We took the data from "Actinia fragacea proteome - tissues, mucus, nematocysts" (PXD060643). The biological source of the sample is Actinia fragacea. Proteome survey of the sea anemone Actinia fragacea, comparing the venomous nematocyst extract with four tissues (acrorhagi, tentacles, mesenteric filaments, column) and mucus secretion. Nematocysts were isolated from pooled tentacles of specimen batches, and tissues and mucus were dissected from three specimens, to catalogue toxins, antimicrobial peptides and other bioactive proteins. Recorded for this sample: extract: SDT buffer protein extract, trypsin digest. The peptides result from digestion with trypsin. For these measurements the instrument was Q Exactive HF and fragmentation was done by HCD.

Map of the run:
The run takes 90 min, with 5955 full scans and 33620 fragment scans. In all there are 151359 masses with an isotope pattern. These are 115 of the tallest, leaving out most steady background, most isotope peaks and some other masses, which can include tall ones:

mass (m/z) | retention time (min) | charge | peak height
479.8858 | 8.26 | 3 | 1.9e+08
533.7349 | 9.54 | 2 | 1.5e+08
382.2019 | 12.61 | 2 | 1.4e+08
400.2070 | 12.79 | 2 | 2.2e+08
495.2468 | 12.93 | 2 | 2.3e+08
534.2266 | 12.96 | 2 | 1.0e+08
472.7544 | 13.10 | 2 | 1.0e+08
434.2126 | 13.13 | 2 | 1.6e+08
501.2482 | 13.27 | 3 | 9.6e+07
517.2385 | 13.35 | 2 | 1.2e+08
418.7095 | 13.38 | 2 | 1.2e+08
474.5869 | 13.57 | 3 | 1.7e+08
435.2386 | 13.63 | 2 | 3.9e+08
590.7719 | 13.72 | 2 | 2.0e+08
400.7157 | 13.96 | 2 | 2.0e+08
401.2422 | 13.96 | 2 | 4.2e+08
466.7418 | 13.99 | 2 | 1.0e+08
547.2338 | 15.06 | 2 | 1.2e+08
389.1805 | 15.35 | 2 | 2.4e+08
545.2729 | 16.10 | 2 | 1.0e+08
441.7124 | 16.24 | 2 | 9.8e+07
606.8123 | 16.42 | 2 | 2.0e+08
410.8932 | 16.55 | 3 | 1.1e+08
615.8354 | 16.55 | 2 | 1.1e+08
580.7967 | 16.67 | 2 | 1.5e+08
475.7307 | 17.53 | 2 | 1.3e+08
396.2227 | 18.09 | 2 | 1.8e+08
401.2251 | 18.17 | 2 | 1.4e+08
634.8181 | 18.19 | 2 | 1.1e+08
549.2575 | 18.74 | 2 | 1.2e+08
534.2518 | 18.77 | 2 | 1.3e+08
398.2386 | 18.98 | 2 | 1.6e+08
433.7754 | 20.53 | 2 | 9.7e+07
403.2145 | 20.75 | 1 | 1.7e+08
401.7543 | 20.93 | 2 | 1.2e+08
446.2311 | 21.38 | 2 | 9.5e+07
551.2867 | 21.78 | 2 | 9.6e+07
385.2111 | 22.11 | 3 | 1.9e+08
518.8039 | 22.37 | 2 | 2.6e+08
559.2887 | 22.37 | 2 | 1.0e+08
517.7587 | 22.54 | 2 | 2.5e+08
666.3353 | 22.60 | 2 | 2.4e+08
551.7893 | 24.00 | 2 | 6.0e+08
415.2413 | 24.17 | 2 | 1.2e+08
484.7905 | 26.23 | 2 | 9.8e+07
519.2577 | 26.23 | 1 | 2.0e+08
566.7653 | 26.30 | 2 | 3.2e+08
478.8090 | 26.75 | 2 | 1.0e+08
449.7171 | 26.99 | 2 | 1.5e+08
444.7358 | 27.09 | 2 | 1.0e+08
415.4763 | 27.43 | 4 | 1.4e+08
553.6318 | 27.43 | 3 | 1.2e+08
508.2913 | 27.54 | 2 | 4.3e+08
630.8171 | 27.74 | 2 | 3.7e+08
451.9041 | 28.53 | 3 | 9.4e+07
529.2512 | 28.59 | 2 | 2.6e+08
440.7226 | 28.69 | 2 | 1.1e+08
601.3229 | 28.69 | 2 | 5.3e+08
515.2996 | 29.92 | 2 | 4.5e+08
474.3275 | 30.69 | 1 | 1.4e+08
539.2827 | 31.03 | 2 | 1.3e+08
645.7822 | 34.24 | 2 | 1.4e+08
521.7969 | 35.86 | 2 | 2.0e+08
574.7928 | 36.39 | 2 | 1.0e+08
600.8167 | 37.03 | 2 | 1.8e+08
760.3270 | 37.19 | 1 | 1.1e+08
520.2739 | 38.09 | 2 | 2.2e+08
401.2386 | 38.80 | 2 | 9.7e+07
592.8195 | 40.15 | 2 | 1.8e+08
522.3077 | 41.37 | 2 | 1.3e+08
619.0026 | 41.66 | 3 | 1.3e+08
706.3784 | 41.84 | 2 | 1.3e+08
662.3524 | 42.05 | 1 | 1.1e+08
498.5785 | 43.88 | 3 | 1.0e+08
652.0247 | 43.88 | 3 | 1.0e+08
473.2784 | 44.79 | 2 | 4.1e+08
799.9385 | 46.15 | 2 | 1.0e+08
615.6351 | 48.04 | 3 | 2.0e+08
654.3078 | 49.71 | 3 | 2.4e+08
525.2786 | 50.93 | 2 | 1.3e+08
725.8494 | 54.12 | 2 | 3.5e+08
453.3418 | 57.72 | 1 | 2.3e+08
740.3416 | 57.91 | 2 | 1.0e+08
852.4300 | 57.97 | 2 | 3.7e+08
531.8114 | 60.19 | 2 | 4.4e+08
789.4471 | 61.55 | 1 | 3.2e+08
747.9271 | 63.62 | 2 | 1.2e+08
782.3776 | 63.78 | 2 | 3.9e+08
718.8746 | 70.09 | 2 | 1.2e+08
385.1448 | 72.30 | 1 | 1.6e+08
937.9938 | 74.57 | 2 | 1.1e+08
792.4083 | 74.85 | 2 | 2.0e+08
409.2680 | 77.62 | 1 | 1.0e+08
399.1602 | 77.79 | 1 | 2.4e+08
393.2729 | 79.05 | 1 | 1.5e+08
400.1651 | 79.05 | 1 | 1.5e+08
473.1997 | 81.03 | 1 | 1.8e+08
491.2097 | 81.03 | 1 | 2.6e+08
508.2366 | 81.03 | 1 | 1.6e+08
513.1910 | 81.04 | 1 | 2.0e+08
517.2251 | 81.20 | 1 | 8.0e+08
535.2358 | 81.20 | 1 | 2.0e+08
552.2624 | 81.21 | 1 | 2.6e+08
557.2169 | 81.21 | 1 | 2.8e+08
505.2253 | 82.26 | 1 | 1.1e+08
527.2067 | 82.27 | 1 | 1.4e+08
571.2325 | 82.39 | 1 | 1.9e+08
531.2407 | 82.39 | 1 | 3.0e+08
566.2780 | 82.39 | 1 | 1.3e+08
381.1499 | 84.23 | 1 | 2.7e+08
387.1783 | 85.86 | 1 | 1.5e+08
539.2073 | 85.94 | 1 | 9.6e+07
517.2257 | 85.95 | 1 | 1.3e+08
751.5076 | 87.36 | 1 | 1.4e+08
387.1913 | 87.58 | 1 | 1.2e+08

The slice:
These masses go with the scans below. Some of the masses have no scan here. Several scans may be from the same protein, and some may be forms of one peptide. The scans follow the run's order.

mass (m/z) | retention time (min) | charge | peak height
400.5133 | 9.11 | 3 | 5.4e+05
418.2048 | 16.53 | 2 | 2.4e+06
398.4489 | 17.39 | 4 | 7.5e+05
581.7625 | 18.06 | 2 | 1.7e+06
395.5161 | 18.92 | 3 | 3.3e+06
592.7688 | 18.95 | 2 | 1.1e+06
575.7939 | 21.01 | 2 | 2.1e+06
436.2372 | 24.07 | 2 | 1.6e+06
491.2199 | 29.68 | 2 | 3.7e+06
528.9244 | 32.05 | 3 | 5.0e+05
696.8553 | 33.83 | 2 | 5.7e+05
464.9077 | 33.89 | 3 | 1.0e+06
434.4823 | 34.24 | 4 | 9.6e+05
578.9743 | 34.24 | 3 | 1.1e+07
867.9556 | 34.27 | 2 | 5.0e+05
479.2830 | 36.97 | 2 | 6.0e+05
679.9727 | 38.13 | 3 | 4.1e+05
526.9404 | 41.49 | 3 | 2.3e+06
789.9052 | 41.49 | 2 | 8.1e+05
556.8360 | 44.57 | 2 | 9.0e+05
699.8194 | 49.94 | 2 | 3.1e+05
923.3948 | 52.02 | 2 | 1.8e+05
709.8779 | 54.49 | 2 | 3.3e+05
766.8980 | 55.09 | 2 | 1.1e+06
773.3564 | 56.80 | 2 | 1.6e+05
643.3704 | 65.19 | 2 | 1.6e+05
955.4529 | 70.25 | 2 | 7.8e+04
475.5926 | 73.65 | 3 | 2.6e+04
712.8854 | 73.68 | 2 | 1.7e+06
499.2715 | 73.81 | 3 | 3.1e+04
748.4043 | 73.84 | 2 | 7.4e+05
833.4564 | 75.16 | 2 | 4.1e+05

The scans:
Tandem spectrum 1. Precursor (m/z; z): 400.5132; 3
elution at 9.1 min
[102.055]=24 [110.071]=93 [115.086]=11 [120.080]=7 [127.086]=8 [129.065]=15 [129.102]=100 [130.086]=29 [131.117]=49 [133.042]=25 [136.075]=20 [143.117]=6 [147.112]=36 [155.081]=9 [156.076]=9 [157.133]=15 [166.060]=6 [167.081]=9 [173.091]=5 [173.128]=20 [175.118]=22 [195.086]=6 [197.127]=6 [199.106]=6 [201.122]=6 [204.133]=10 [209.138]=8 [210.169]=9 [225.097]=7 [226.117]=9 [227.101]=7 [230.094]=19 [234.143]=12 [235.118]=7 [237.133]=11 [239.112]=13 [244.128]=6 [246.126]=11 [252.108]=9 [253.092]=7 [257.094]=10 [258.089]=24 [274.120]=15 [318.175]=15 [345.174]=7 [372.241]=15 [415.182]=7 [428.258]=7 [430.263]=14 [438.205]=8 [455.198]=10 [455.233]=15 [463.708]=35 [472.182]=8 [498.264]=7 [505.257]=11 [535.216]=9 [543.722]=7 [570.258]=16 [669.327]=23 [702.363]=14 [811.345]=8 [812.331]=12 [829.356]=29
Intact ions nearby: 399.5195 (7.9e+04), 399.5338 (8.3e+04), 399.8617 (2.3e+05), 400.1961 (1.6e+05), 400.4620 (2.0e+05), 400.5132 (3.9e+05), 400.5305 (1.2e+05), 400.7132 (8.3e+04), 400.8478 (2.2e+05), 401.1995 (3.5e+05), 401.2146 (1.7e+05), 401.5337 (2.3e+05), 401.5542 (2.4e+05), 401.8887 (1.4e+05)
Likeliest peptide: IC[Carbamidomethyl]PC[Carbamidomethyl]VDHNGK
Estimated confidence: confident
What each peak is:
110.071: immonium H
129.102: y1-H2O
130.086: y1-NH3
133.042: immonium C(cam)
147.112: y1
204.133: y2
246.126: a2
274.120: b2
318.175: y3
415.182: y7++
438.205: y4-NH3
455.198: y8-NH3++
455.233: y4
463.708: y8++
472.182: internal PC[Carbamidomethyl]VD
543.722: y9++
570.258: y5
669.327: y6
811.345: y7-H2O
812.331: y7-NH3
829.356: y7

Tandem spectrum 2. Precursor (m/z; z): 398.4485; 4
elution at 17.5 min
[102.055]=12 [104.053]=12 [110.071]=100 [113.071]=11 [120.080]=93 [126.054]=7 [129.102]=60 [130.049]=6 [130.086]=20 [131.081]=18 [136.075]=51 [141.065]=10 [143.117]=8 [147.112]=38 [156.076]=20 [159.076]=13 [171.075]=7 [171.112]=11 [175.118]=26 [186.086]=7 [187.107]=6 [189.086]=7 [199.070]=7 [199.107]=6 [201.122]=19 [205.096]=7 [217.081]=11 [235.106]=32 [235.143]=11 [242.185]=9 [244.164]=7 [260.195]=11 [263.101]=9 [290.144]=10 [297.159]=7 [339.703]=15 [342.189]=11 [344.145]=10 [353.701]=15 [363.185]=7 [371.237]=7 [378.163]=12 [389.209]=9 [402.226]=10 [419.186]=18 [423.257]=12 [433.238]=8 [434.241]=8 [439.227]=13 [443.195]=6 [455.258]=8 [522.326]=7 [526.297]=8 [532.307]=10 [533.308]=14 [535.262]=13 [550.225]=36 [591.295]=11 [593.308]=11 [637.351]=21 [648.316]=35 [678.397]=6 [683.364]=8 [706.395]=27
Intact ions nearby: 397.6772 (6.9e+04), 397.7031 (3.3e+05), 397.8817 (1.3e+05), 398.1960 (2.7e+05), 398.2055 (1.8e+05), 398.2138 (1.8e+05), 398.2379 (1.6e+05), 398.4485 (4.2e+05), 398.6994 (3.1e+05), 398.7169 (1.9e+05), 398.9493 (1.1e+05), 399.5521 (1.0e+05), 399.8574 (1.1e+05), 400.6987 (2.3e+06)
Likeliest peptide: HRLEGLPTHMEDR
Estimated confidence: confident
What each peak is:
102.055: immonium E
104.053: immonium M
110.071: immonium H
175.118: y1
290.144: y2
297.159: b5++
344.145: y5++
353.701: b6++
402.226: b7++
419.186: y3
443.195: y7++
550.225: y4
593.308: b5
678.397: a6
706.395: b6

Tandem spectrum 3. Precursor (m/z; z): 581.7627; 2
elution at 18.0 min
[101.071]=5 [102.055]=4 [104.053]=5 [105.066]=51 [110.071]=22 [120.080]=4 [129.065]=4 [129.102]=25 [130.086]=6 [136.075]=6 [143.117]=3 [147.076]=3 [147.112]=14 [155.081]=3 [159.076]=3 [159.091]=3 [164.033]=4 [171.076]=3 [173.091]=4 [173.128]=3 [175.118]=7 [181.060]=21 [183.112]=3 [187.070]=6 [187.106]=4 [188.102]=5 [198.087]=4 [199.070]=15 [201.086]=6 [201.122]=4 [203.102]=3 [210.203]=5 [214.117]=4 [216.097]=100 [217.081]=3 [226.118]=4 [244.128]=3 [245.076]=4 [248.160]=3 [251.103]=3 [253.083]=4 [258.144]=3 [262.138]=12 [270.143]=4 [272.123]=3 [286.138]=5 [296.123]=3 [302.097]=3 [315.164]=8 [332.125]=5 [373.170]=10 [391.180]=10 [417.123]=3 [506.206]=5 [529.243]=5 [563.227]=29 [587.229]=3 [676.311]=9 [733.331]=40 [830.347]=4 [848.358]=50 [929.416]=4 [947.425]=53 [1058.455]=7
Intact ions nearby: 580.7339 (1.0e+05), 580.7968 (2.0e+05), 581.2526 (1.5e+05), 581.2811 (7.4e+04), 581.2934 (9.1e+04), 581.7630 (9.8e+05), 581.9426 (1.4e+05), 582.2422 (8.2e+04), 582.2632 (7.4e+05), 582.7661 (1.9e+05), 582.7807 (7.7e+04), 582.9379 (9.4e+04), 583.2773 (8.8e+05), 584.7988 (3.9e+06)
Likeliest peptide: SQVDGLGDEDK
Estimated confidence: confident
What each peak is:
101.071: immonium Q
102.055: immonium E
129.102: y1-H2O
130.086: y1-NH3
147.112: y1
188.102: a2
198.087: b2-H2O
199.070: b2-NH3
216.097: b2
217.081: internal DE-CO
244.128: y2-H2O
245.076: internal DE
262.138: y2
272.123: internal VDG
286.138: internal DGL
302.097: internal GDE
315.164: b3
373.170: y3-H2O
391.180: y3
417.123: internal GDED
506.206: y4
529.243: y10-H2O++
563.227: y5
676.311: y6
733.331: y7
830.347: y8-H2O
848.358: y8
929.416: y9-H2O
947.425: y9
1058.455: y10-NH3

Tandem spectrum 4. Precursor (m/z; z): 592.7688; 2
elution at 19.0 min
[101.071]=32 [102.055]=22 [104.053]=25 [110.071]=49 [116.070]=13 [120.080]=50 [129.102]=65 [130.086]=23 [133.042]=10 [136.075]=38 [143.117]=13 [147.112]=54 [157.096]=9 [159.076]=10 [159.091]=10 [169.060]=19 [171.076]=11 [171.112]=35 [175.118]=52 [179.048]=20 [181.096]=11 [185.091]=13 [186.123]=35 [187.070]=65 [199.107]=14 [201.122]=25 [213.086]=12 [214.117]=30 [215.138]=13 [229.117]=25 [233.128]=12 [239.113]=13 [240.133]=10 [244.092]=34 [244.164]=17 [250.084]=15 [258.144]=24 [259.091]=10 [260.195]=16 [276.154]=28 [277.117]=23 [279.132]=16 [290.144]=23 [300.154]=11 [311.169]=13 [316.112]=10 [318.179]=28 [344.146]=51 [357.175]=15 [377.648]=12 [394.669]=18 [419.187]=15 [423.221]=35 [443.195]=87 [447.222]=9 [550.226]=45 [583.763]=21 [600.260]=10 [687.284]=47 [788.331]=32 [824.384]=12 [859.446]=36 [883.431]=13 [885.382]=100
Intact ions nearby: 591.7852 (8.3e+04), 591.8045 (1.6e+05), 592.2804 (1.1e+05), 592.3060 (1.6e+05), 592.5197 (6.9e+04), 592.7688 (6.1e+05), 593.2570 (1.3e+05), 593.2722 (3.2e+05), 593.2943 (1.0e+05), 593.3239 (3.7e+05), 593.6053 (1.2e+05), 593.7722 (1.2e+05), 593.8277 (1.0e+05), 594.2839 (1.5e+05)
Against scan 2, the neutral mass is about 406.24 Da lighter. Shared peaks include scan 2's y1, y2, y3, y4, y5++ and y7++. Shifted by that mass: scan 2's b5 to 187.070 (b2 here), b6 to 300.154 (b3 here).
Likeliest peptide: EGLPTHMEDR
Estimated confidence: confident
What each peak is:
102.055: a1
104.053: immonium M
110.071: immonium H
143.117: internal GL-CO
159.076: a2
169.060: b2-H2O
171.112: internal GL
175.118: y1
181.096: internal PT-H2O
187.070: b2
199.107: internal PT
239.113: internal TH
290.144: y2
300.154: b3
344.146: y5++
394.669: y6++
419.187: y3
443.195: y7++
550.226: y4
583.763: parent-H2O++
687.284: y5
788.331: y6
885.382: y7

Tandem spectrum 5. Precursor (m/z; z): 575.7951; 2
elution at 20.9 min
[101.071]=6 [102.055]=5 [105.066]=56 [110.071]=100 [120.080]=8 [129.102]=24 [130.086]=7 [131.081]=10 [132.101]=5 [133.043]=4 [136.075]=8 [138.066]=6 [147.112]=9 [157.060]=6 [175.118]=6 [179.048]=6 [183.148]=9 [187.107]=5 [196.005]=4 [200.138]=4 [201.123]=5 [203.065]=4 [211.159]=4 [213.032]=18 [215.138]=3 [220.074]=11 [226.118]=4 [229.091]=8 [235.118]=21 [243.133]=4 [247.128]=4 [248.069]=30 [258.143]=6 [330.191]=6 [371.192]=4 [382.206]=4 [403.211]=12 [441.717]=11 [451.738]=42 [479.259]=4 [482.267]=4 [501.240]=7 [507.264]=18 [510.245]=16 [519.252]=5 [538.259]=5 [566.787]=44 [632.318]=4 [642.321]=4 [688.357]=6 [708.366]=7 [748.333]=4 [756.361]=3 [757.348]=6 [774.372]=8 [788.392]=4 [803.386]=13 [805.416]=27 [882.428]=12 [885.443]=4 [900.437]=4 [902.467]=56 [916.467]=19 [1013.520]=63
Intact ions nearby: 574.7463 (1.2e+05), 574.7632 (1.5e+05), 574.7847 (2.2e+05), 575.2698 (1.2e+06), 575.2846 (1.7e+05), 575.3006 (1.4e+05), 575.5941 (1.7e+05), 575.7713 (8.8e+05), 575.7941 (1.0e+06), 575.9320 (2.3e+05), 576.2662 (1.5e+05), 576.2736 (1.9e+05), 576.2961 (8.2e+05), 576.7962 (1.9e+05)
Likeliest peptide: HPLDRPSTDL
Estimated confidence: confident
What each peak is:
110.071: immonium H
132.101: y1
235.118: b2
247.128: y2
330.191: b3-H2O
482.267: internal PLDR
501.240: b9-H2O++
507.264: y9++
510.245: b9++
566.787: parent-H2O++
688.357: y6
803.386: y7
916.467: y8
1013.520: y9

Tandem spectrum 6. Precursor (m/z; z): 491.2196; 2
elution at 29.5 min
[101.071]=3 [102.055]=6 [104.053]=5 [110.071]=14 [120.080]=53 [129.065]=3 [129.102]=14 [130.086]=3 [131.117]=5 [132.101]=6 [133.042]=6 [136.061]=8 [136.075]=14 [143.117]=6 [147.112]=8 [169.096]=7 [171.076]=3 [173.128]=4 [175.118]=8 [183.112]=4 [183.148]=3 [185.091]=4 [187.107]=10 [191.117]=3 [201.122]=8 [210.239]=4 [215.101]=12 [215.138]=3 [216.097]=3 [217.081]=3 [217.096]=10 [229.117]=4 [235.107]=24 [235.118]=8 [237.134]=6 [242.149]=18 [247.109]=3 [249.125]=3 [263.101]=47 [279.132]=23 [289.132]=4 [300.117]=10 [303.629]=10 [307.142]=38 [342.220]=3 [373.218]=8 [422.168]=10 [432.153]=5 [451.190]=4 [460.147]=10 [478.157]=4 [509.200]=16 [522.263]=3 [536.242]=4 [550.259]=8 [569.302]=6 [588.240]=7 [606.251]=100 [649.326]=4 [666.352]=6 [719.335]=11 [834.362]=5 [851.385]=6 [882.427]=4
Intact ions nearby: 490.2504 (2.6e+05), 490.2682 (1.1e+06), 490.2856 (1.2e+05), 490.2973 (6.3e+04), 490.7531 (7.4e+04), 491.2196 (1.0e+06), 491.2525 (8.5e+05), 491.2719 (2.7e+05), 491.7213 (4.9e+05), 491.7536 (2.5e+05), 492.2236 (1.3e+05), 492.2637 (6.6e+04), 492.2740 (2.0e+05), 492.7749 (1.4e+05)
Likeliest peptide: FDIPSDC[Carbamidomethyl]K
Estimated confidence: confident
What each peak is:
120.080: immonium F
129.102: y1-H2O
130.086: y1-NH3
133.042: immonium C(cam)
147.112: y1
185.091: internal PS
201.122: internal DI-CO
229.117: internal DI
235.107: a2
263.101: b2
289.132: y2-H2O
300.117: internal PSD
303.629: y5++
307.142: y2
422.168: y3
460.147: internal PSDC[Carbamidomethyl]
509.200: y4
588.240: y5-H2O
606.251: y5
719.335: y6
834.362: y7

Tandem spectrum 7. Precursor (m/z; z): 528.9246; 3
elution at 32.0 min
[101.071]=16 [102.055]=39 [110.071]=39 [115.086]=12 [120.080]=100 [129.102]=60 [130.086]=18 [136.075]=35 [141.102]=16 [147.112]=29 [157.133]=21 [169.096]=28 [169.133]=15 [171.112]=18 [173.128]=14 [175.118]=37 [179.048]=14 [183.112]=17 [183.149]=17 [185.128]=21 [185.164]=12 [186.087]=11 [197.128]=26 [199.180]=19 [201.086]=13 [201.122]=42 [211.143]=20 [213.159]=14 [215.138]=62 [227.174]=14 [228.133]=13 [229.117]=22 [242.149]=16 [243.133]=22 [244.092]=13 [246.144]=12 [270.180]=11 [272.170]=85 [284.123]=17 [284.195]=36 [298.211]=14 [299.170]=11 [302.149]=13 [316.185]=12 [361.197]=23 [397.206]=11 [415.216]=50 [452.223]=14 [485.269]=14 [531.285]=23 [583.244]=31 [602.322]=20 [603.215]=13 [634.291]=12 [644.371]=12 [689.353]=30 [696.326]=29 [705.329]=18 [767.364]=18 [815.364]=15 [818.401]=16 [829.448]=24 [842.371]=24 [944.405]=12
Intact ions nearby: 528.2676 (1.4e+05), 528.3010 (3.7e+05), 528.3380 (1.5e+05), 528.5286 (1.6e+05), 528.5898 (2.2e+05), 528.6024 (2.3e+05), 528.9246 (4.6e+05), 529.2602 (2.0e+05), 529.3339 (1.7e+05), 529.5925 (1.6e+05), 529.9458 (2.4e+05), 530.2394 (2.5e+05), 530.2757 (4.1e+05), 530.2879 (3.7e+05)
Likeliest peptide: [Gln->pyro-Glu]-QRDEALAESGELQR
Estimated confidence: probable
What each peak is:
101.071: immonium Q
102.055: immonium E
175.118: y1
583.244: b5
602.322: y5
689.353: y6
696.326: b6
767.364: b7
818.401: y7

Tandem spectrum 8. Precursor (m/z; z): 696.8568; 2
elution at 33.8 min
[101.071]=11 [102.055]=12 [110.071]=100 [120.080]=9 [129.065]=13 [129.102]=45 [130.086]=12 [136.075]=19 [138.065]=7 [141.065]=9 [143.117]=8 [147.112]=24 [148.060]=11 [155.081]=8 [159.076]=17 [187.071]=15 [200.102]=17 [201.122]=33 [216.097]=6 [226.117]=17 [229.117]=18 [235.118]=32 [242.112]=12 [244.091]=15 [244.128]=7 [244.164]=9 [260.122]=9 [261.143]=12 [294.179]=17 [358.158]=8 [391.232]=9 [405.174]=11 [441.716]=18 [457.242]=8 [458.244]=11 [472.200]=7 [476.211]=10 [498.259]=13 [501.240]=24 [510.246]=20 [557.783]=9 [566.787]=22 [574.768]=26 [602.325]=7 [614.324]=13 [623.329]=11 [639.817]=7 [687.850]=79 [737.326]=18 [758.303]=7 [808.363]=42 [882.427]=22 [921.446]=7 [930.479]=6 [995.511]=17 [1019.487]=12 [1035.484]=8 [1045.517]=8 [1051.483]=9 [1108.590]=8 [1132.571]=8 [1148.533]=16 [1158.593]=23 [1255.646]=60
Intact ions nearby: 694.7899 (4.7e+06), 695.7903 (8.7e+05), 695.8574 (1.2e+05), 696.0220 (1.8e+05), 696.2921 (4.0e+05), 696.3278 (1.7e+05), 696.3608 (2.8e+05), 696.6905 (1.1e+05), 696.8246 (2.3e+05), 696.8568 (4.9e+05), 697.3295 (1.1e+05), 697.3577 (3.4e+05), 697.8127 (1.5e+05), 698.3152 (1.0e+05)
Relative to scan 5, this peptide measures about 242.12 Da heavier. Recurring here: scan 5's b2 and b9++. Moved by the same mass: that scan's y6 to 930.479 (y8 here), y7 to 1045.517 (y9 here), y8 to 1158.593 (y10 here), y9 to 1255.646 (y11 here).
Likeliest peptide: HPLDRPSTDLLE
Estimated confidence: confident
What each peak is:
102.055: immonium E
110.071: immonium H
148.060: y1
201.122: internal LD-CO
229.117: internal LD
235.118: b2
261.143: y2
501.240: b9-H2O++
510.246: b9++
557.783: b10-H2O++
566.787: b10++
614.324: b11-H2O++
623.329: b11++
687.850: parent-H2O++
930.479: y8
1019.487: b9
1045.517: y9
1132.571: b10
1158.593: y10
1255.646: y11

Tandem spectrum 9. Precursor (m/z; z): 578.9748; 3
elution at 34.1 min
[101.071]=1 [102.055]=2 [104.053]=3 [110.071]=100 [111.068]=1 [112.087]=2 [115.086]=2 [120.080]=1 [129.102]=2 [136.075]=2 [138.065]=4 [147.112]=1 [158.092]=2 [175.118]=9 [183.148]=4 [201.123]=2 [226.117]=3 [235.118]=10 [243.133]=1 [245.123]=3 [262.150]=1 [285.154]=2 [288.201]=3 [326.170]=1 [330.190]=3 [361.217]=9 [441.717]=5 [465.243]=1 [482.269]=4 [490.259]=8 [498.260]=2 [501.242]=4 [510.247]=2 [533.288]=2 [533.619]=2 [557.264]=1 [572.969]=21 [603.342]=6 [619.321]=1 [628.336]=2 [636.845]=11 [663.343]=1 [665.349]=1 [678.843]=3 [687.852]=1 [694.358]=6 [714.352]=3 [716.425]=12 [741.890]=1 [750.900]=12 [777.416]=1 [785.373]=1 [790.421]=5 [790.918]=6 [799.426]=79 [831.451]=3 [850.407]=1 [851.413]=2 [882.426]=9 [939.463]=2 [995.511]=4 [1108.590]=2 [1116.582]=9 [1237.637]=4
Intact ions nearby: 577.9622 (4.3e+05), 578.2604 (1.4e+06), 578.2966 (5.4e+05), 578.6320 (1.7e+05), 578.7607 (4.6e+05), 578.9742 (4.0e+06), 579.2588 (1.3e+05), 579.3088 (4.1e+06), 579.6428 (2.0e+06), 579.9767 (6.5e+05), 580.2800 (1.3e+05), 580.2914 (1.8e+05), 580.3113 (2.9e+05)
Against scan 8, this peptide measures about 342.20 Da heavier. The peaks in common include scan 8's b2 and b9++. Shifted by that mass: that scan's y1 to 490.259 (y4 here), y2 to 603.342 (y5 here).
Likeliest peptide: HPLDRPSTDLLEVSR
Estimated confidence: confident
What each peak is:
102.055: immonium E
110.071: immonium H
112.087: immonium R-NH3
158.092: y1-NH3
175.118: y1
235.118: b2
243.133: internal LE
245.123: y2-NH3
262.150: y2
326.170: internal PLD
330.190: b3-H2O
361.217: y3
482.269: internal PLDR
490.259: y4
501.242: b9-H2O++
510.247: b9++
533.288: y14+++
533.619: y14+++ isotope
572.969: parent-H2O+++
603.342: y5
619.321: b5
628.336: y11-NH3++
636.845: y11++
678.843: b12-H2O++
687.852: b12++
694.358: y12++
716.425: y6
741.890: y13-H2O++
750.900: y13++
790.421: y14-H2O++
790.918: y14-NH3++
799.426: y14++
831.451: y7
1116.582: y10

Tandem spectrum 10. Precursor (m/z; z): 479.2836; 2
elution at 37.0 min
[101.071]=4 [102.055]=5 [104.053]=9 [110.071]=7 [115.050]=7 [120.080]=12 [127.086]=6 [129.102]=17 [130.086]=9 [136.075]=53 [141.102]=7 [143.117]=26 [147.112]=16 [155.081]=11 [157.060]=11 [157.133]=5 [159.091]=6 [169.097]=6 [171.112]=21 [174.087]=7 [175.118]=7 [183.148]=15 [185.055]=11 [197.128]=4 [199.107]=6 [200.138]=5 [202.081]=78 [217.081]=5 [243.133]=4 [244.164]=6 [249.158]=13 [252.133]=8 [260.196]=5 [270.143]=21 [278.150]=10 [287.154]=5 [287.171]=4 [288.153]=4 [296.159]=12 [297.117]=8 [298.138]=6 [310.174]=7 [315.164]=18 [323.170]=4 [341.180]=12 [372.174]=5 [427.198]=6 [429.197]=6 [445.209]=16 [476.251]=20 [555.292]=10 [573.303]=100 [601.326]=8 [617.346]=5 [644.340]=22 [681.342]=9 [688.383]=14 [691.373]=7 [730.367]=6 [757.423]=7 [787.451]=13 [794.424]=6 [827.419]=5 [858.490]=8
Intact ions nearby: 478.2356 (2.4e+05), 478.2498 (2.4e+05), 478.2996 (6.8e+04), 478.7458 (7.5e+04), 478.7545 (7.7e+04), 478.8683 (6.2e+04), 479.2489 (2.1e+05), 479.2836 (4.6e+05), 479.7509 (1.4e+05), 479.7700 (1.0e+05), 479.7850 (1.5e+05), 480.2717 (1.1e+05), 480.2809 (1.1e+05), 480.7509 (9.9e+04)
Likeliest peptide: VAVADELIK
Estimated confidence: probable
What each peak is:
102.055: immonium E
129.102: y1-H2O
130.086: y1-NH3
143.117: a2
147.112: y1
171.112: b2
260.196: y2
617.346: y5
688.383: y6
787.451: y7
858.490: y8

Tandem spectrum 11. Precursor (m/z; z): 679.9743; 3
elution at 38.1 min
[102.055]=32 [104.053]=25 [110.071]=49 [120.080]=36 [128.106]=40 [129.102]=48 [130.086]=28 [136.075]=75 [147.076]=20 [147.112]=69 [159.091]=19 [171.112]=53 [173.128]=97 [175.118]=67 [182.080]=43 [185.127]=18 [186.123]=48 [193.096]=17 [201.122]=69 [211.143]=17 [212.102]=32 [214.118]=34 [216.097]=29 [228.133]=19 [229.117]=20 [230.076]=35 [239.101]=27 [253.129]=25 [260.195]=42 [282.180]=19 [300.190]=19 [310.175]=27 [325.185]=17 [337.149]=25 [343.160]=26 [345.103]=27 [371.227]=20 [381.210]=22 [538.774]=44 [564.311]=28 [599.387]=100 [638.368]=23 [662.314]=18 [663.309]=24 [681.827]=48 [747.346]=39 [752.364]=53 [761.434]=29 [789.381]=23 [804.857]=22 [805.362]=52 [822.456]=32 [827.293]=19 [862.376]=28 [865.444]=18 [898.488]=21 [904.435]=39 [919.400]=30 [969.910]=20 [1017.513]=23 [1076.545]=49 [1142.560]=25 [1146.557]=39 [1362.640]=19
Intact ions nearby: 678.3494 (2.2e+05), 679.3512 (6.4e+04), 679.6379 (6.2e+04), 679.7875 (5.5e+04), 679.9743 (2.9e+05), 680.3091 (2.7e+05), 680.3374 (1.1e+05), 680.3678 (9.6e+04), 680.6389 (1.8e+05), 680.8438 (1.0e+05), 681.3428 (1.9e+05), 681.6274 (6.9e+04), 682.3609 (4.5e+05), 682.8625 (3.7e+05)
Likeliest peptide: VTNDDMGYDEHSTEALIK
Estimated confidence: confident
What each peak is:
102.055: immonium E
104.053: immonium M
110.071: immonium H
129.102: y1-H2O
130.086: y1-NH3
136.075: immonium Y
147.112: y1
173.128: a2
201.122: b2
260.195: y2
345.103: internal NDD
681.827: y12++
747.346: y13++
761.434: y7
804.857: y14++
862.376: y15++
898.488: y8
919.400: y16++
969.910: y17++
1142.560: y10
1362.640: y12

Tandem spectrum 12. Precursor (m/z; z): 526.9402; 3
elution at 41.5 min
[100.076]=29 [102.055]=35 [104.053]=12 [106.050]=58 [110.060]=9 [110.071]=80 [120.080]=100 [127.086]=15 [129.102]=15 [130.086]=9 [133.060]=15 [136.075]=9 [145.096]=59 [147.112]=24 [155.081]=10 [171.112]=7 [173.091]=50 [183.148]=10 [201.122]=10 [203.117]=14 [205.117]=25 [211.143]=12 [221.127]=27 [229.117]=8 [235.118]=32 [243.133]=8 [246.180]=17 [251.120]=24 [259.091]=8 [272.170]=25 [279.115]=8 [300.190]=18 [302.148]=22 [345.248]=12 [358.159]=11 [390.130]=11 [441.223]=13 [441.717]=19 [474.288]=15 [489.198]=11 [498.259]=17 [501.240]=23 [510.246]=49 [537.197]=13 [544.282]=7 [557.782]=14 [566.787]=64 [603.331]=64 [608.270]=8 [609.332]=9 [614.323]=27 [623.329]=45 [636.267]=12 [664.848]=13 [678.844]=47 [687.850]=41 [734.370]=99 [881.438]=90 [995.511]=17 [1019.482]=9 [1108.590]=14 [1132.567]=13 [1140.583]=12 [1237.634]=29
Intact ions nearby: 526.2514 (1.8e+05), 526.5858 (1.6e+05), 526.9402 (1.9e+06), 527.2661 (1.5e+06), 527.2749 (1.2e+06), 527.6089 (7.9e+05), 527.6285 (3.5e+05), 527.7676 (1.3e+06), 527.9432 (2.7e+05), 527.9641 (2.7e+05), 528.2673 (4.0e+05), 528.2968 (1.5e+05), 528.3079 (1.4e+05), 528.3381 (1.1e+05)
Against scan 9, this peptide measures about 156.10 Da lighter. Recurring here: that scan's b2, b9++ and b12++. Shifted by that mass: scan 9's y2 to 106.050 (y1 here), y3 to 205.117 (y2 here).
Likeliest peptide: HPLDRPSTDLLEVS
Estimated confidence: probable
What each peak is:
102.055: immonium E
106.050: y1
110.071: immonium H
205.117: y2
235.118: b2
501.240: b9-H2O++
510.246: b9++
557.782: b10-H2O++
566.787: b10++
614.323: b11-H2O++
623.329: b11++
678.844: b12-H2O++
687.850: b12++
1019.482: b9
1132.567: b10

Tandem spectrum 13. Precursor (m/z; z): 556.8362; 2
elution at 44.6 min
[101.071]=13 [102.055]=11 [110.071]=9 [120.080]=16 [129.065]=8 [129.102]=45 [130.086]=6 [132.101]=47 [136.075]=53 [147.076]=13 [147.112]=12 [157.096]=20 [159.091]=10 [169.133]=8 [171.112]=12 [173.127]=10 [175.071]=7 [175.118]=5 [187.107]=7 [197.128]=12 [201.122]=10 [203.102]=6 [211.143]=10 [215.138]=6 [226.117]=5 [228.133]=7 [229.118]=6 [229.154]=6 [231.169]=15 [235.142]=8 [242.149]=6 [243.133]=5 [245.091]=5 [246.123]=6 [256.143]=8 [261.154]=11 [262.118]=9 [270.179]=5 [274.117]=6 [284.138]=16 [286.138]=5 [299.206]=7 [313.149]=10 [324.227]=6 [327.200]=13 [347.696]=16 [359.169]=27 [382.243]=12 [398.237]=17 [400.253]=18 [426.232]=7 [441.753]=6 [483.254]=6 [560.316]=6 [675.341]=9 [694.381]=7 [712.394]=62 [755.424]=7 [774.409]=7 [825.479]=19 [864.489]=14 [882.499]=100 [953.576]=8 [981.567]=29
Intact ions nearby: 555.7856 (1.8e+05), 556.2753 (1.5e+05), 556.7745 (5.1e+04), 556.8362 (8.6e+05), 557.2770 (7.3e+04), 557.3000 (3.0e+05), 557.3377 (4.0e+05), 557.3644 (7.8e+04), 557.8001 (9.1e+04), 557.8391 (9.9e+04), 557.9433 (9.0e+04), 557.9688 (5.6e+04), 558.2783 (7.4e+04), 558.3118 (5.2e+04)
Likeliest peptide: KGLTPSQIGVI
Estimated confidence: confident
What each peak is:
101.071: immonium Q
132.101: y1
231.169: y2
270.179: y3-H2O
286.138: internal TPS
299.206: b3
313.149: internal PSQ
347.696: b7-H2O++
382.243: b4-H2O
398.237: internal QIGV
400.253: b4
426.232: internal PSQI
441.753: b9++
483.254: internal PSQIG
694.381: b7-H2O
712.394: b7
825.479: b8
864.489: b9-H2O
882.499: b9
953.576: a10
981.567: b10

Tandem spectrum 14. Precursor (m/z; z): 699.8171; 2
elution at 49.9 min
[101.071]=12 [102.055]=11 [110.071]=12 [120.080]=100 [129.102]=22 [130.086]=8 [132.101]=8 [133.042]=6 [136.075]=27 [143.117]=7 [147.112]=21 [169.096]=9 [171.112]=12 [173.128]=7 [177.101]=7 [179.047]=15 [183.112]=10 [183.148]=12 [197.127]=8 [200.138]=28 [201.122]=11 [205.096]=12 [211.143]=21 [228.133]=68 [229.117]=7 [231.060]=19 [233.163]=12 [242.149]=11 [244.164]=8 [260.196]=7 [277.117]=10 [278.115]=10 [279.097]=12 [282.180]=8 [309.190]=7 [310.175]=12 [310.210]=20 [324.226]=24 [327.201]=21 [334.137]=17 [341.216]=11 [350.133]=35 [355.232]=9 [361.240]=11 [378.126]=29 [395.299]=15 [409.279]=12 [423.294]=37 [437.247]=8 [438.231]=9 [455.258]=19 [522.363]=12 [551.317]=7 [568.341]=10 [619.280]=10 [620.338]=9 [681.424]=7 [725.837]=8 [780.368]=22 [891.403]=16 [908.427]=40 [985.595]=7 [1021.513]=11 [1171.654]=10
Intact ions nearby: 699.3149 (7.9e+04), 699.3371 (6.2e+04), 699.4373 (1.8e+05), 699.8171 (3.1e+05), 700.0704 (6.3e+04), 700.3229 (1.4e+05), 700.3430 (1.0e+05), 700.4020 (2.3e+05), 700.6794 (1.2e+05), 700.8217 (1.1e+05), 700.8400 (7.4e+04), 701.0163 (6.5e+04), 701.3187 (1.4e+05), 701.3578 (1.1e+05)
Likeliest peptide: DDFIQC[Carbamidomethyl]C[Carbamidomethyl]VTLK
Estimated confidence: confident
What each peak is:
101.071: immonium Q
120.080: immonium F
129.102: y1-H2O
130.086: y1-NH3
133.042: immonium C(cam)
147.112: y1
231.060: b2
260.196: y2
350.133: a3
361.240: y3
378.126: b3
620.338: y5
780.368: y6
891.403: y7-NH3
908.427: y7
1021.513: y8

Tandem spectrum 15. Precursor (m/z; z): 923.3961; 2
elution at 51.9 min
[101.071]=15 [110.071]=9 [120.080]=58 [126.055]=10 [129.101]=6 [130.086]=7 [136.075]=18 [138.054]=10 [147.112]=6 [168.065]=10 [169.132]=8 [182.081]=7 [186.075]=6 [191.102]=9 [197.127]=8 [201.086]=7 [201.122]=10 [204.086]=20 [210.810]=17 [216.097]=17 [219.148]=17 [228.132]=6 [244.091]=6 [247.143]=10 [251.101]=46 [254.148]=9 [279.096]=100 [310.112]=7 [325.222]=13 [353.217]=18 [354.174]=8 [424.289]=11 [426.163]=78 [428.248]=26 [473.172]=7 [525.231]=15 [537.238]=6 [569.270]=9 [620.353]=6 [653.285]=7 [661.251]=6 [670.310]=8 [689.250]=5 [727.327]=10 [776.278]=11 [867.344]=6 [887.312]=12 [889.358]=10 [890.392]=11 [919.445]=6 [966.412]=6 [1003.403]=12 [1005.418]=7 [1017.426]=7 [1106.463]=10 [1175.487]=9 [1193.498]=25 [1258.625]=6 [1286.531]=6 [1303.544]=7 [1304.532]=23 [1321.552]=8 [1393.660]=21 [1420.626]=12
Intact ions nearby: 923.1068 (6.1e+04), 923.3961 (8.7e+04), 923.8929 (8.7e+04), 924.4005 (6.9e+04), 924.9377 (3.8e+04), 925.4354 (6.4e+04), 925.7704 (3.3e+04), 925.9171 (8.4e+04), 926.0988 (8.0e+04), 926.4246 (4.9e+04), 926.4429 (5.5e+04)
Likeliest peptide: DYFVQSTDYGHDLNTA
Estimated confidence: confident
What each peak is:
101.071: immonium Q
110.071: immonium H
120.080: immonium F
136.075: immonium Y
191.102: y2
216.097: internal QS
219.148: internal FV-CO
228.132: internal VQ
247.143: internal FV
251.101: a2
279.096: b2
310.112: internal GHD
426.163: b3
473.172: internal DYGH
525.231: b4
653.285: b5
670.310: y6
727.327: y7
890.392: y8
1005.418: y9
1106.463: y10
1175.487: y11-H2O
1193.498: y11
1303.544: y12-H2O
1304.532: y12-NH3
1321.552: y12
1420.626: y13

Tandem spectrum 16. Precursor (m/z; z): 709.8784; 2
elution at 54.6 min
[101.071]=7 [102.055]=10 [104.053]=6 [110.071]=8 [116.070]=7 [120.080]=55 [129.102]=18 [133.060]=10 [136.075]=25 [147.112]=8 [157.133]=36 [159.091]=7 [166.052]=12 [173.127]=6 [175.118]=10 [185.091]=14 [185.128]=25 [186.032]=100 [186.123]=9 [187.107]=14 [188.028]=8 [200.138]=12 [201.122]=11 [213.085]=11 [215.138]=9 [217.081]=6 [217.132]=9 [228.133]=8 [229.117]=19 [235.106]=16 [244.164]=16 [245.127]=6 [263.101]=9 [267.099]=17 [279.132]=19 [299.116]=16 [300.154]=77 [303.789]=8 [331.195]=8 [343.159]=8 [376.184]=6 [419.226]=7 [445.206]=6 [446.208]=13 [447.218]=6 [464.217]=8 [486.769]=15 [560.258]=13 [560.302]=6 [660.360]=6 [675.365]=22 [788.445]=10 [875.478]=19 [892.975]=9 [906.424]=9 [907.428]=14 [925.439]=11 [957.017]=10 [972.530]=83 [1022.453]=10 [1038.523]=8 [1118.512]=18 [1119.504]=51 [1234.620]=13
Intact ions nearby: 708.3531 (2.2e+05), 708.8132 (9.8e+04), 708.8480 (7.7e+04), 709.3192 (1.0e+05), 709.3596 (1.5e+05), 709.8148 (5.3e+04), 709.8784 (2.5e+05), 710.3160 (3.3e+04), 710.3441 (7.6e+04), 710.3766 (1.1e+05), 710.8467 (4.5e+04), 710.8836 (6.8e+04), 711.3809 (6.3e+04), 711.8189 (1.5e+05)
Likeliest peptide: ALDFPSIGTSVSPK
Estimated confidence: confident
What each peak is:
120.080: immonium F
129.102: y1-H2O
147.112: y1
157.133: a2
185.128: b2
244.164: y2
300.154: b3
331.195: y3
376.184: internal LDF
419.226: a4
447.218: b4
486.769: y10++
560.302: y11++
675.365: y7
788.445: y8
875.478: y9
972.530: y10
1234.620: y12

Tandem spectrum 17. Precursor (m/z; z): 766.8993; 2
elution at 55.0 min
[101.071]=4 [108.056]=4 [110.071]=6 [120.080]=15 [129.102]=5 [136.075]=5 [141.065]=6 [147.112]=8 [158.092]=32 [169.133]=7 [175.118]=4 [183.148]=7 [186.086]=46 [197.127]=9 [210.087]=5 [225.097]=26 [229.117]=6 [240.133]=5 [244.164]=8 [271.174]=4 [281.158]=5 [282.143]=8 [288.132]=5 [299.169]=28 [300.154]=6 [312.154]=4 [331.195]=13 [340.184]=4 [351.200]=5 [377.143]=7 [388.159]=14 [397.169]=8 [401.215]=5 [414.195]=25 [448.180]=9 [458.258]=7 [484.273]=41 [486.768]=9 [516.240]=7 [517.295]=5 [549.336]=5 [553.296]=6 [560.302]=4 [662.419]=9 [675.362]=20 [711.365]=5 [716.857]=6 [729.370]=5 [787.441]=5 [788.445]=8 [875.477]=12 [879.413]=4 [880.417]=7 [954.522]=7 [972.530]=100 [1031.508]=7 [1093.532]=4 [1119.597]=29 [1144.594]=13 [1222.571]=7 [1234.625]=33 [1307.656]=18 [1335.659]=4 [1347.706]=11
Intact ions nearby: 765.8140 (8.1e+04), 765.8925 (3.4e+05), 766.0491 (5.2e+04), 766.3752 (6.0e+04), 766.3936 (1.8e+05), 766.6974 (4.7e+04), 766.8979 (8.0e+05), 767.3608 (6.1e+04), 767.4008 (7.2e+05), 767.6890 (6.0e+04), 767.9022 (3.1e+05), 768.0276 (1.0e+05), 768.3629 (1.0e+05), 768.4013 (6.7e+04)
Against scan 16, this peptide measures about 114.04 Da heavier. Recurring here: scan 16's y3, y7, y8, y9, y10, y10++, y11++ and y12. Moved by the same mass: scan 16's b2 to 299.169 (b3 here), b3 to 414.195 (b4 here).
Likeliest peptide: NALDFPSIGTSVSPK
Estimated confidence: confident
What each peak is:
120.080: immonium F
129.102: y1-H2O
147.112: y1
158.092: a2
186.086: b2
229.117: internal LD
244.164: y2
271.174: a3
281.158: b3-H2O
282.143: b3-NH3
299.169: b3
300.154: internal ALD
331.195: y3
397.169: b4-NH3
414.195: b4
486.768: y10++
517.295: y5
560.302: y11++
675.362: y7
788.445: y8
875.477: y9
954.522: y10-H2O
972.530: y10
1119.597: y11
1234.625: y12
1347.706: y13

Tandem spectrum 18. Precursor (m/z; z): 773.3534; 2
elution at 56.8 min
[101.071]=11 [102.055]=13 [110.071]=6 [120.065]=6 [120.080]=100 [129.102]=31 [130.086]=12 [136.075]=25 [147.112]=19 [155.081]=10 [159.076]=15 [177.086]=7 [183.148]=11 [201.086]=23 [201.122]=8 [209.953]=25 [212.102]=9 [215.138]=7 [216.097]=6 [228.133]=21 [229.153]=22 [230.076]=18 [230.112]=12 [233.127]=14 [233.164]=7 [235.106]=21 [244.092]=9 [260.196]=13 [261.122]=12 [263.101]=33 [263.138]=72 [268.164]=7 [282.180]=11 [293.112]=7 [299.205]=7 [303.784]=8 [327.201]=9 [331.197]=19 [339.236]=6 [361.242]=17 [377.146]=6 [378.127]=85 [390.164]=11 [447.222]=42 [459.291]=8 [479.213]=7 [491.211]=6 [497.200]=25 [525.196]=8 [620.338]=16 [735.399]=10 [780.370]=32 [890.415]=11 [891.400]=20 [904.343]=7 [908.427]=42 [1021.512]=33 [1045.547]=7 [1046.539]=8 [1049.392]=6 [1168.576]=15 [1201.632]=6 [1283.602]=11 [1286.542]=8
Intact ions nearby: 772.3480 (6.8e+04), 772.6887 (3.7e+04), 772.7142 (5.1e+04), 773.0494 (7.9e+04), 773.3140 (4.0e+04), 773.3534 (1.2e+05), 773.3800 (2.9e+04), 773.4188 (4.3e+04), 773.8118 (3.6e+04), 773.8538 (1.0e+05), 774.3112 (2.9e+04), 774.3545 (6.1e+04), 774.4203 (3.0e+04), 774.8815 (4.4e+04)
Against scan 14, this peptide measures about 147.07 Da heavier. Shared peaks include scan 14's y1, y2, y3, y5, y6, y7 and y8. Shifted by that mass: that scan's b2 to 378.127 (b3 here), b3 to 525.196 (b4 here).
Likeliest peptide: FDDFIQC[Carbamidomethyl]C[Carbamidomethyl]VTLK
Estimated confidence: confident
What each peak is:
101.071: immonium Q
120.080: immonium F
129.102: y1-H2O
130.086: y1-NH3
147.112: y1
201.122: internal VT
215.138: internal TL
235.106: a2
260.196: y2
263.101: b2
361.242: y3
378.127: b3
491.211: internal DDFI
497.200: a4
525.196: b4
620.338: y5
780.370: y6
890.415: y7-H2O
891.400: y7-NH3
908.427: y7
1021.512: y8
1168.576: y9
1283.602: y10

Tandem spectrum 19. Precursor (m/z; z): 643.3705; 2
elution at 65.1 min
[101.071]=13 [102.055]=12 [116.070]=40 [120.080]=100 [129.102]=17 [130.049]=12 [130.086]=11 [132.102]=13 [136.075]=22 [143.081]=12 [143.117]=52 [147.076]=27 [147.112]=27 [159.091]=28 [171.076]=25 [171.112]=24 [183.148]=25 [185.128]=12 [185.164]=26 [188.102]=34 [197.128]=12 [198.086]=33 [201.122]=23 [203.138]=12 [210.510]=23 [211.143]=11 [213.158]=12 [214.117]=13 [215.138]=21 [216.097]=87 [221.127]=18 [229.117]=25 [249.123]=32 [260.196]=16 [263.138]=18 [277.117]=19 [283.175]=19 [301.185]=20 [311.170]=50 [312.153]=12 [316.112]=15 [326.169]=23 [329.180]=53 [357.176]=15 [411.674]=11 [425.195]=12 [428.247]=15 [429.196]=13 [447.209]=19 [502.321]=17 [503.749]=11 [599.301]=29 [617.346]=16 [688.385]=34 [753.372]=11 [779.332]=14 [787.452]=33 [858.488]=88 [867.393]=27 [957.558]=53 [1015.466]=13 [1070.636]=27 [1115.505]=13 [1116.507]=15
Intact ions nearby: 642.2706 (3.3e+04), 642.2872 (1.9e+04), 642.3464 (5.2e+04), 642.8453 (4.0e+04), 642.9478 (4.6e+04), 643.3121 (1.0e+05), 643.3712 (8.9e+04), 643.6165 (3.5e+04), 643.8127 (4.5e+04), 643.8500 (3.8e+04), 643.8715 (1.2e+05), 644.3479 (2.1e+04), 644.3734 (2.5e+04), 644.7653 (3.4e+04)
Relative to scan 10, the neutral mass is about 328.17 Da heavier. The peaks in common include that scan's y1, y2, y5, y6, y7 and y8.
Likeliest peptide: NTLVAVADELIK
Estimated confidence: confident
What each peak is:
102.055: immonium E
129.102: y1-H2O
130.086: y1-NH3
147.112: y1
188.102: a2
198.086: b2-H2O
216.097: b2
260.196: y2
301.185: a3
311.170: b3-H2O
312.153: b3-NH3
316.112: internal ADE
329.180: b3
357.176: internal AVAD
428.247: b4
429.196: internal ADEL
502.321: y4
617.346: y5
688.385: y6
787.452: y7
858.488: y8
957.558: y9
1070.636: y10

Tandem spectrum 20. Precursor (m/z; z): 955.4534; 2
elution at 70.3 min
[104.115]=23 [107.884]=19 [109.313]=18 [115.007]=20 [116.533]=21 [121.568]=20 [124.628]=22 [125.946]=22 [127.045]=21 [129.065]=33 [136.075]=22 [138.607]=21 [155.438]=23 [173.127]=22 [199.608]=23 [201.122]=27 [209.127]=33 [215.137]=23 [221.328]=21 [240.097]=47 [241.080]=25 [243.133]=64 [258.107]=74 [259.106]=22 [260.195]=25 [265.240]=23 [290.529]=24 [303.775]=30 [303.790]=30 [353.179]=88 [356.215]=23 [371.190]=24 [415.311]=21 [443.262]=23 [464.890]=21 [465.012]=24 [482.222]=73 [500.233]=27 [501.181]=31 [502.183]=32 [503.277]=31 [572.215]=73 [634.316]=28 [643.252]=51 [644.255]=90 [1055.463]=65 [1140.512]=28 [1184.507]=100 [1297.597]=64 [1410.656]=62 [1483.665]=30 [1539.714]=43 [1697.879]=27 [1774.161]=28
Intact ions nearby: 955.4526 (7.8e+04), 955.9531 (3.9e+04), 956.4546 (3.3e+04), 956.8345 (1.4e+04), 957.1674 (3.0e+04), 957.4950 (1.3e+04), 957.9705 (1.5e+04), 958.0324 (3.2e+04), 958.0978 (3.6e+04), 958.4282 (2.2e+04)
Likeliest peptide: EQLELLEEEYMQDIK
Estimated confidence: confident
What each peak is:
136.075: immonium Y
215.137: internal LE-CO
240.097: b2-H2O
241.080: b2-NH3
243.133: internal LE
258.107: b2
260.195: y2
353.179: b3-H2O
356.215: internal LEL
371.190: b3
482.222: b4-H2O
500.233: b4
503.277: y4
634.316: y5
1055.463: y8
1184.507: y9
1297.597: y10
1410.656: y11
1539.714: y12

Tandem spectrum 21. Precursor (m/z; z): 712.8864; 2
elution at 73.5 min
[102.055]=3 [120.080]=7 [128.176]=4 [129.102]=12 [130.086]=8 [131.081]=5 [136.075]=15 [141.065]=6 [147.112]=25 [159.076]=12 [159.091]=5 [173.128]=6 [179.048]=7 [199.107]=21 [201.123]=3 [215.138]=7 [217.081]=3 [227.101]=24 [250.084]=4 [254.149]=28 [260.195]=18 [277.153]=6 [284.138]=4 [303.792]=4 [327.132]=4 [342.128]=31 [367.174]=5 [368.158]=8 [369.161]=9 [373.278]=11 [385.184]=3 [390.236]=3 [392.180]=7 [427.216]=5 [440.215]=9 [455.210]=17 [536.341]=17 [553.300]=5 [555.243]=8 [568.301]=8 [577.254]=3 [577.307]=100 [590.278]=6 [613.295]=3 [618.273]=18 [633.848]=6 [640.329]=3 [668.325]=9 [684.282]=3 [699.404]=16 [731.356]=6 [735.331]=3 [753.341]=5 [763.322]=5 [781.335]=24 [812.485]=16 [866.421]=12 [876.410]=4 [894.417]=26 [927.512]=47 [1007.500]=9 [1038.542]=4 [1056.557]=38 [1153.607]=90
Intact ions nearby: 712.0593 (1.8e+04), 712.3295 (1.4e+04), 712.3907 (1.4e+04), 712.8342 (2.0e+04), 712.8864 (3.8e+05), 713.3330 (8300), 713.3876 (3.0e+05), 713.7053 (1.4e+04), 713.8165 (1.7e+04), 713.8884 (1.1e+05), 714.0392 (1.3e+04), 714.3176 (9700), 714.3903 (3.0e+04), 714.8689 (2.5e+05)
Likeliest peptide: ASLPEDLYYLIK
Estimated confidence: confident
What each peak is:
102.055: immonium E
129.102: y1-H2O
130.086: y1-NH3
131.081: a2
136.075: immonium Y
141.065: b2-H2O
147.112: y1
159.076: b2
173.128: internal SL-CO
199.107: internal PE-CO
201.123: internal SL
227.101: internal PE
254.149: b3-H2O
260.195: y2
277.153: internal LY
327.132: internal YY
342.128: internal PED
373.278: y3
390.236: internal YLI
392.180: internal DLY
427.216: internal SLPE
440.215: internal LYY
455.210: internal LPED
536.341: y4
553.300: internal LYYL
555.243: internal DLYY
568.301: y9-H2O++
577.307: y9++
618.273: internal PEDLY
633.848: y10++
699.404: y5
781.335: internal PEDLYY
812.485: y6
927.512: y7
1038.542: y8-H2O
1056.557: y8
1153.607: y9

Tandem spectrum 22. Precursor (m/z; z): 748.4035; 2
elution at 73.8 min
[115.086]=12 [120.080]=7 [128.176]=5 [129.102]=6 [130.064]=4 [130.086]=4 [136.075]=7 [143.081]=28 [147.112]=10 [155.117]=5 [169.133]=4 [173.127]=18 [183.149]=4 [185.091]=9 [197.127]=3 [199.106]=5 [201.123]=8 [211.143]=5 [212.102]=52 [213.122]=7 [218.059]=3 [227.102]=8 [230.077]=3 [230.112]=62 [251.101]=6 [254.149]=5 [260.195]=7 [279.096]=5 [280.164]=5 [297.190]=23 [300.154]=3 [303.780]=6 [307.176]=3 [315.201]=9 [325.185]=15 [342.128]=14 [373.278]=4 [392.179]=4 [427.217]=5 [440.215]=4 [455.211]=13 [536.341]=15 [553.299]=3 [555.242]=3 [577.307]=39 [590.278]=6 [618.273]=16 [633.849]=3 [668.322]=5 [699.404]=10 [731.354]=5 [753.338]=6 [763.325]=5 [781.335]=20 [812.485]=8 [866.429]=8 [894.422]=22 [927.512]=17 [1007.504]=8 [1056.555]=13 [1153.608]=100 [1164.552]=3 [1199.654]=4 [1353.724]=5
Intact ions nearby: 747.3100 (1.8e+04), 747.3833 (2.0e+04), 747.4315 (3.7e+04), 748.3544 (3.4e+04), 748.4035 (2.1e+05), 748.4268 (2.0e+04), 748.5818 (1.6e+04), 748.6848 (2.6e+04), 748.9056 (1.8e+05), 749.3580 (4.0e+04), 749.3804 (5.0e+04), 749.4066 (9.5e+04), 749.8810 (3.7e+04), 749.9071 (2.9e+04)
Compared with scan 21, the neutral mass is about 71.03 Da heavier. The peaks in common include that scan's y4, y5, y6, y7, y8, y9, y9++ and y10++. Shifted by that mass: that scan's b2 to 230.112 (b3 here).
Likeliest peptide: AASLPEDLYYLIK
Estimated confidence: confident
What each peak is:
115.086: a2
129.102: y1-H2O
130.086: y1-NH3
136.075: immonium Y
143.081: b2
147.112: y1
173.127: internal SL-CO
183.149: internal LP-CO
199.106: internal PE-CO
201.123: internal SL
211.143: internal LP
212.102: b3-H2O
227.102: internal PE
230.112: b3
260.195: y2
325.185: b4-H2O
342.128: internal PED
373.278: y3
392.179: internal DLY
427.217: internal SLPE
440.215: internal LYY
455.211: internal LPED
536.341: y4
553.299: internal LYYL
555.242: internal DLYY
577.307: y9++
618.273: internal PEDLY
633.849: y10++
699.404: y5
781.335: internal PEDLYY
812.485: y6
927.512: y7
1056.555: y8
1153.608: y9
1353.724: y11

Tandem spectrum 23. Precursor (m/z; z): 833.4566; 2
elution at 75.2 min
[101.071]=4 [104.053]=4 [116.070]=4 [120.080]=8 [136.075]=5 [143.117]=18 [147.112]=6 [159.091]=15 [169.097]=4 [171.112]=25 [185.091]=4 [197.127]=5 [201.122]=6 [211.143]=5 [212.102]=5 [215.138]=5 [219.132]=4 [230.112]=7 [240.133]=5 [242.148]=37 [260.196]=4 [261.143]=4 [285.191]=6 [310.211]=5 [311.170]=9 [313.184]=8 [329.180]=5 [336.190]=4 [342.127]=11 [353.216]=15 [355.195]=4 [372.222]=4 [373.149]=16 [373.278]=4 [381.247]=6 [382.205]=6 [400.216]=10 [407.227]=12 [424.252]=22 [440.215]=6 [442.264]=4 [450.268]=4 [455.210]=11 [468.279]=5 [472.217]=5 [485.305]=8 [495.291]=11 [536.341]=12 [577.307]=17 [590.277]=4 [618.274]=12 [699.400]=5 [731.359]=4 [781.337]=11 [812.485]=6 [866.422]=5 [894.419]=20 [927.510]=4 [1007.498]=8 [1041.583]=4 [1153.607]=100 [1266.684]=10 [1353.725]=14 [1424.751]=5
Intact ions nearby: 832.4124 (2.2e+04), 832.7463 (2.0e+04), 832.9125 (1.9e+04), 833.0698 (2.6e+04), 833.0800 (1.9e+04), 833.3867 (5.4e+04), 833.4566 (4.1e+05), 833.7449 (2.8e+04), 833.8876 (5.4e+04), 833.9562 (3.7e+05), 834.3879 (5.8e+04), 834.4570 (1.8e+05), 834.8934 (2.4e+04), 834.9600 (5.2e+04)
Compared with scan 22, this peptide measures about 170.11 Da heavier. Shared peaks include that scan's y3, y4, y5, y6, y7, y9, y9++ and y11. Shifted by that mass: that scan's b2 to 313.184 (b4 here), b3 to 400.216 (b5 here).
Likeliest peptide: GLAASLPEDLYYLIK
Estimated confidence: confident
What each peak is:
136.075: immonium Y
143.117: a2
147.112: y1
171.112: b2
201.122: internal SL
211.143: internal LP
212.102: internal AAS-H2O
230.112: internal AAS
242.148: b3
260.196: y2
285.191: a4
313.184: b4
342.127: internal PED
372.222: a5
373.278: y3
382.205: b5-H2O
400.216: b5
440.215: internal LYY
455.210: internal LPED
495.291: b6-H2O
536.341: y4
577.307: y9++
618.274: internal PEDLY
699.400: y5
781.337: internal PEDLYY
812.485: y6
927.510: y7
1153.607: y9
1266.684: y10
1353.725: y11
1424.751: y12

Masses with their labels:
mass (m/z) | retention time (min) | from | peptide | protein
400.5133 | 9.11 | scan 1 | IC[Carbamidomethyl]PC[Carbamidomethyl]VDHNGK | Uncharacterized protein LOC116296513 (A0A6P8HYD3)
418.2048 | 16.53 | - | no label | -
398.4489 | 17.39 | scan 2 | HRLEGLPTHMEDR | Spectrin beta chain (A0A6P8HCV3)
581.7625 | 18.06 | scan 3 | SQVDGLGDEDK | Spectrin beta chain (A0A6P8HCV3)
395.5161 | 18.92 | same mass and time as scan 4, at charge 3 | EGLPTHMEDR | Spectrin beta chain (A0A6P8HCV3)
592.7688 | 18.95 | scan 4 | EGLPTHMEDR | Spectrin beta chain (A0A6P8HCV3)
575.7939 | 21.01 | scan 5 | HPLDRPSTDL | Spectrin beta chain (A0A6P8HCV3)
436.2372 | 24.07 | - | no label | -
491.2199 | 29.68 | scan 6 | FDIPSDC[Carbamidomethyl]K | Uncharacterized protein LOC116296513 (A0A6P8HYD3)
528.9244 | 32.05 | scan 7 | [Gln->pyro-Glu]-QRDEALAESGELQR | Spectrin beta chain (A0A6P8HCV3)
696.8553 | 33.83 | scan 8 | HPLDRPSTDLLE | Spectrin beta chain (A0A6P8HCV3)
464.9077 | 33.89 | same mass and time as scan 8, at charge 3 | HPLDRPSTDLLE | Spectrin beta chain (A0A6P8HCV3)
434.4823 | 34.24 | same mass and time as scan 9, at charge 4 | HPLDRPSTDLLEVSR | Spectrin beta chain (A0A6P8HCV3)
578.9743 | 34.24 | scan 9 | HPLDRPSTDLLEVSR | Spectrin beta chain (A0A6P8HCV3)
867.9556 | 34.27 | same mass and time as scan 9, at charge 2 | HPLDRPSTDLLEVSR | Spectrin beta chain (A0A6P8HCV3)
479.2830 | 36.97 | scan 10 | VAVADELIK | Spectrin beta chain (A0A6P8HCV3)
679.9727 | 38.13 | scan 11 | VTNDDMGYDEHSTEALIK | Spectrin beta chain (A0A6P8HCV3)
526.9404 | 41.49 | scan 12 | HPLDRPSTDLLEVS | Spectrin beta chain (A0A6P8HCV3)
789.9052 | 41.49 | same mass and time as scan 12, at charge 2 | HPLDRPSTDLLEVS | Spectrin beta chain (A0A6P8HCV3)
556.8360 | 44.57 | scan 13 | KGLTPSQIGVI | Small ribosomal subunit protein uS15 (A0A6P8I7U3)
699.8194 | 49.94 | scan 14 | DDFIQC[Carbamidomethyl]C[Carbamidomethyl]VTLK | Peflin (A0A6P8I7V8)
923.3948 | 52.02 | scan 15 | DYFVQSTDYGHDLNTA | Spectrin beta chain (A0A6P8HCV3)
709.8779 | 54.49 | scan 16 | ALDFPSIGTSVSPK | Vigilin-like (A0A6P8HFY0)
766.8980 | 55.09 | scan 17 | NALDFPSIGTSVSPK | Vigilin-like (A0A6P8HFY0)
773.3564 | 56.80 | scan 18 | FDDFIQC[Carbamidomethyl]C[Carbamidomethyl]VTLK | Peflin (A0A6P8I7V8)
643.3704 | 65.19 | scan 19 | NTLVAVADELIK | Spectrin beta chain (A0A6P8HCV3)
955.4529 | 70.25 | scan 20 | EQLELLEEEYMQDIK | Vigilin-like (A0A6P8HFY0)
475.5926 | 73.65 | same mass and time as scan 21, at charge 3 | ASLPEDLYYLIK | Small ribosomal subunit protein uS15 (A0A6P8I7U3)
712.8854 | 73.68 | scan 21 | ASLPEDLYYLIK | Small ribosomal subunit protein uS15 (A0A6P8I7U3)
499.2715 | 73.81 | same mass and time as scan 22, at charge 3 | AASLPEDLYYLIK | Small ribosomal subunit protein uS15 (A0A6P8I7U3)
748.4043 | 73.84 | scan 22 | AASLPEDLYYLIK | Small ribosomal subunit protein uS15 (A0A6P8I7U3)
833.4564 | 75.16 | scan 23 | GLAASLPEDLYYLIK | Small ribosomal subunit protein uS15 (A0A6P8I7U3)

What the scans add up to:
- Scans 1 and 6: 2 peptides of Uncharacterized protein LOC116296513 (LOC116296513, A0A6P8HYD3, Actinia tenebrosa). These scans cover residues 28-35 and 86-95 of its 158 residues.
- Scans 2, 3, 4, 5, 7, 8, 9, 10, 11, 12, 15 and 19: 12 peptides of Spectrin beta chain (LOC116290061, A0A6P8HCV3, Actinia tenebrosa). These scans cover residues 9-36, 516-527, 696-711, 805-822, 843-853 and 1098-1111 of its 2363 residues.
- Scans 13, 21, 22 and 23: 4 peptides of Small ribosomal subunit protein uS15 (LOC116299558, A0A6P8I7U3, Actinia tenebrosa). These scans cover residues 43-53 and 79-93 of its 151 residues.
- Scans 14 and 18: 2 peptides of Peflin (LOC116298906, A0A6P8I7V8, Actinia tenebrosa). These scans cover residues 185-196 of its 232 residues.
- Scans 16, 17 and 20: 3 peptides of Vigilin-like (LOC116290901, A0A6P8HFY0, Actinia tenebrosa). These scans cover residues 1189-1203 and 1265-1279 of its 1288 residues.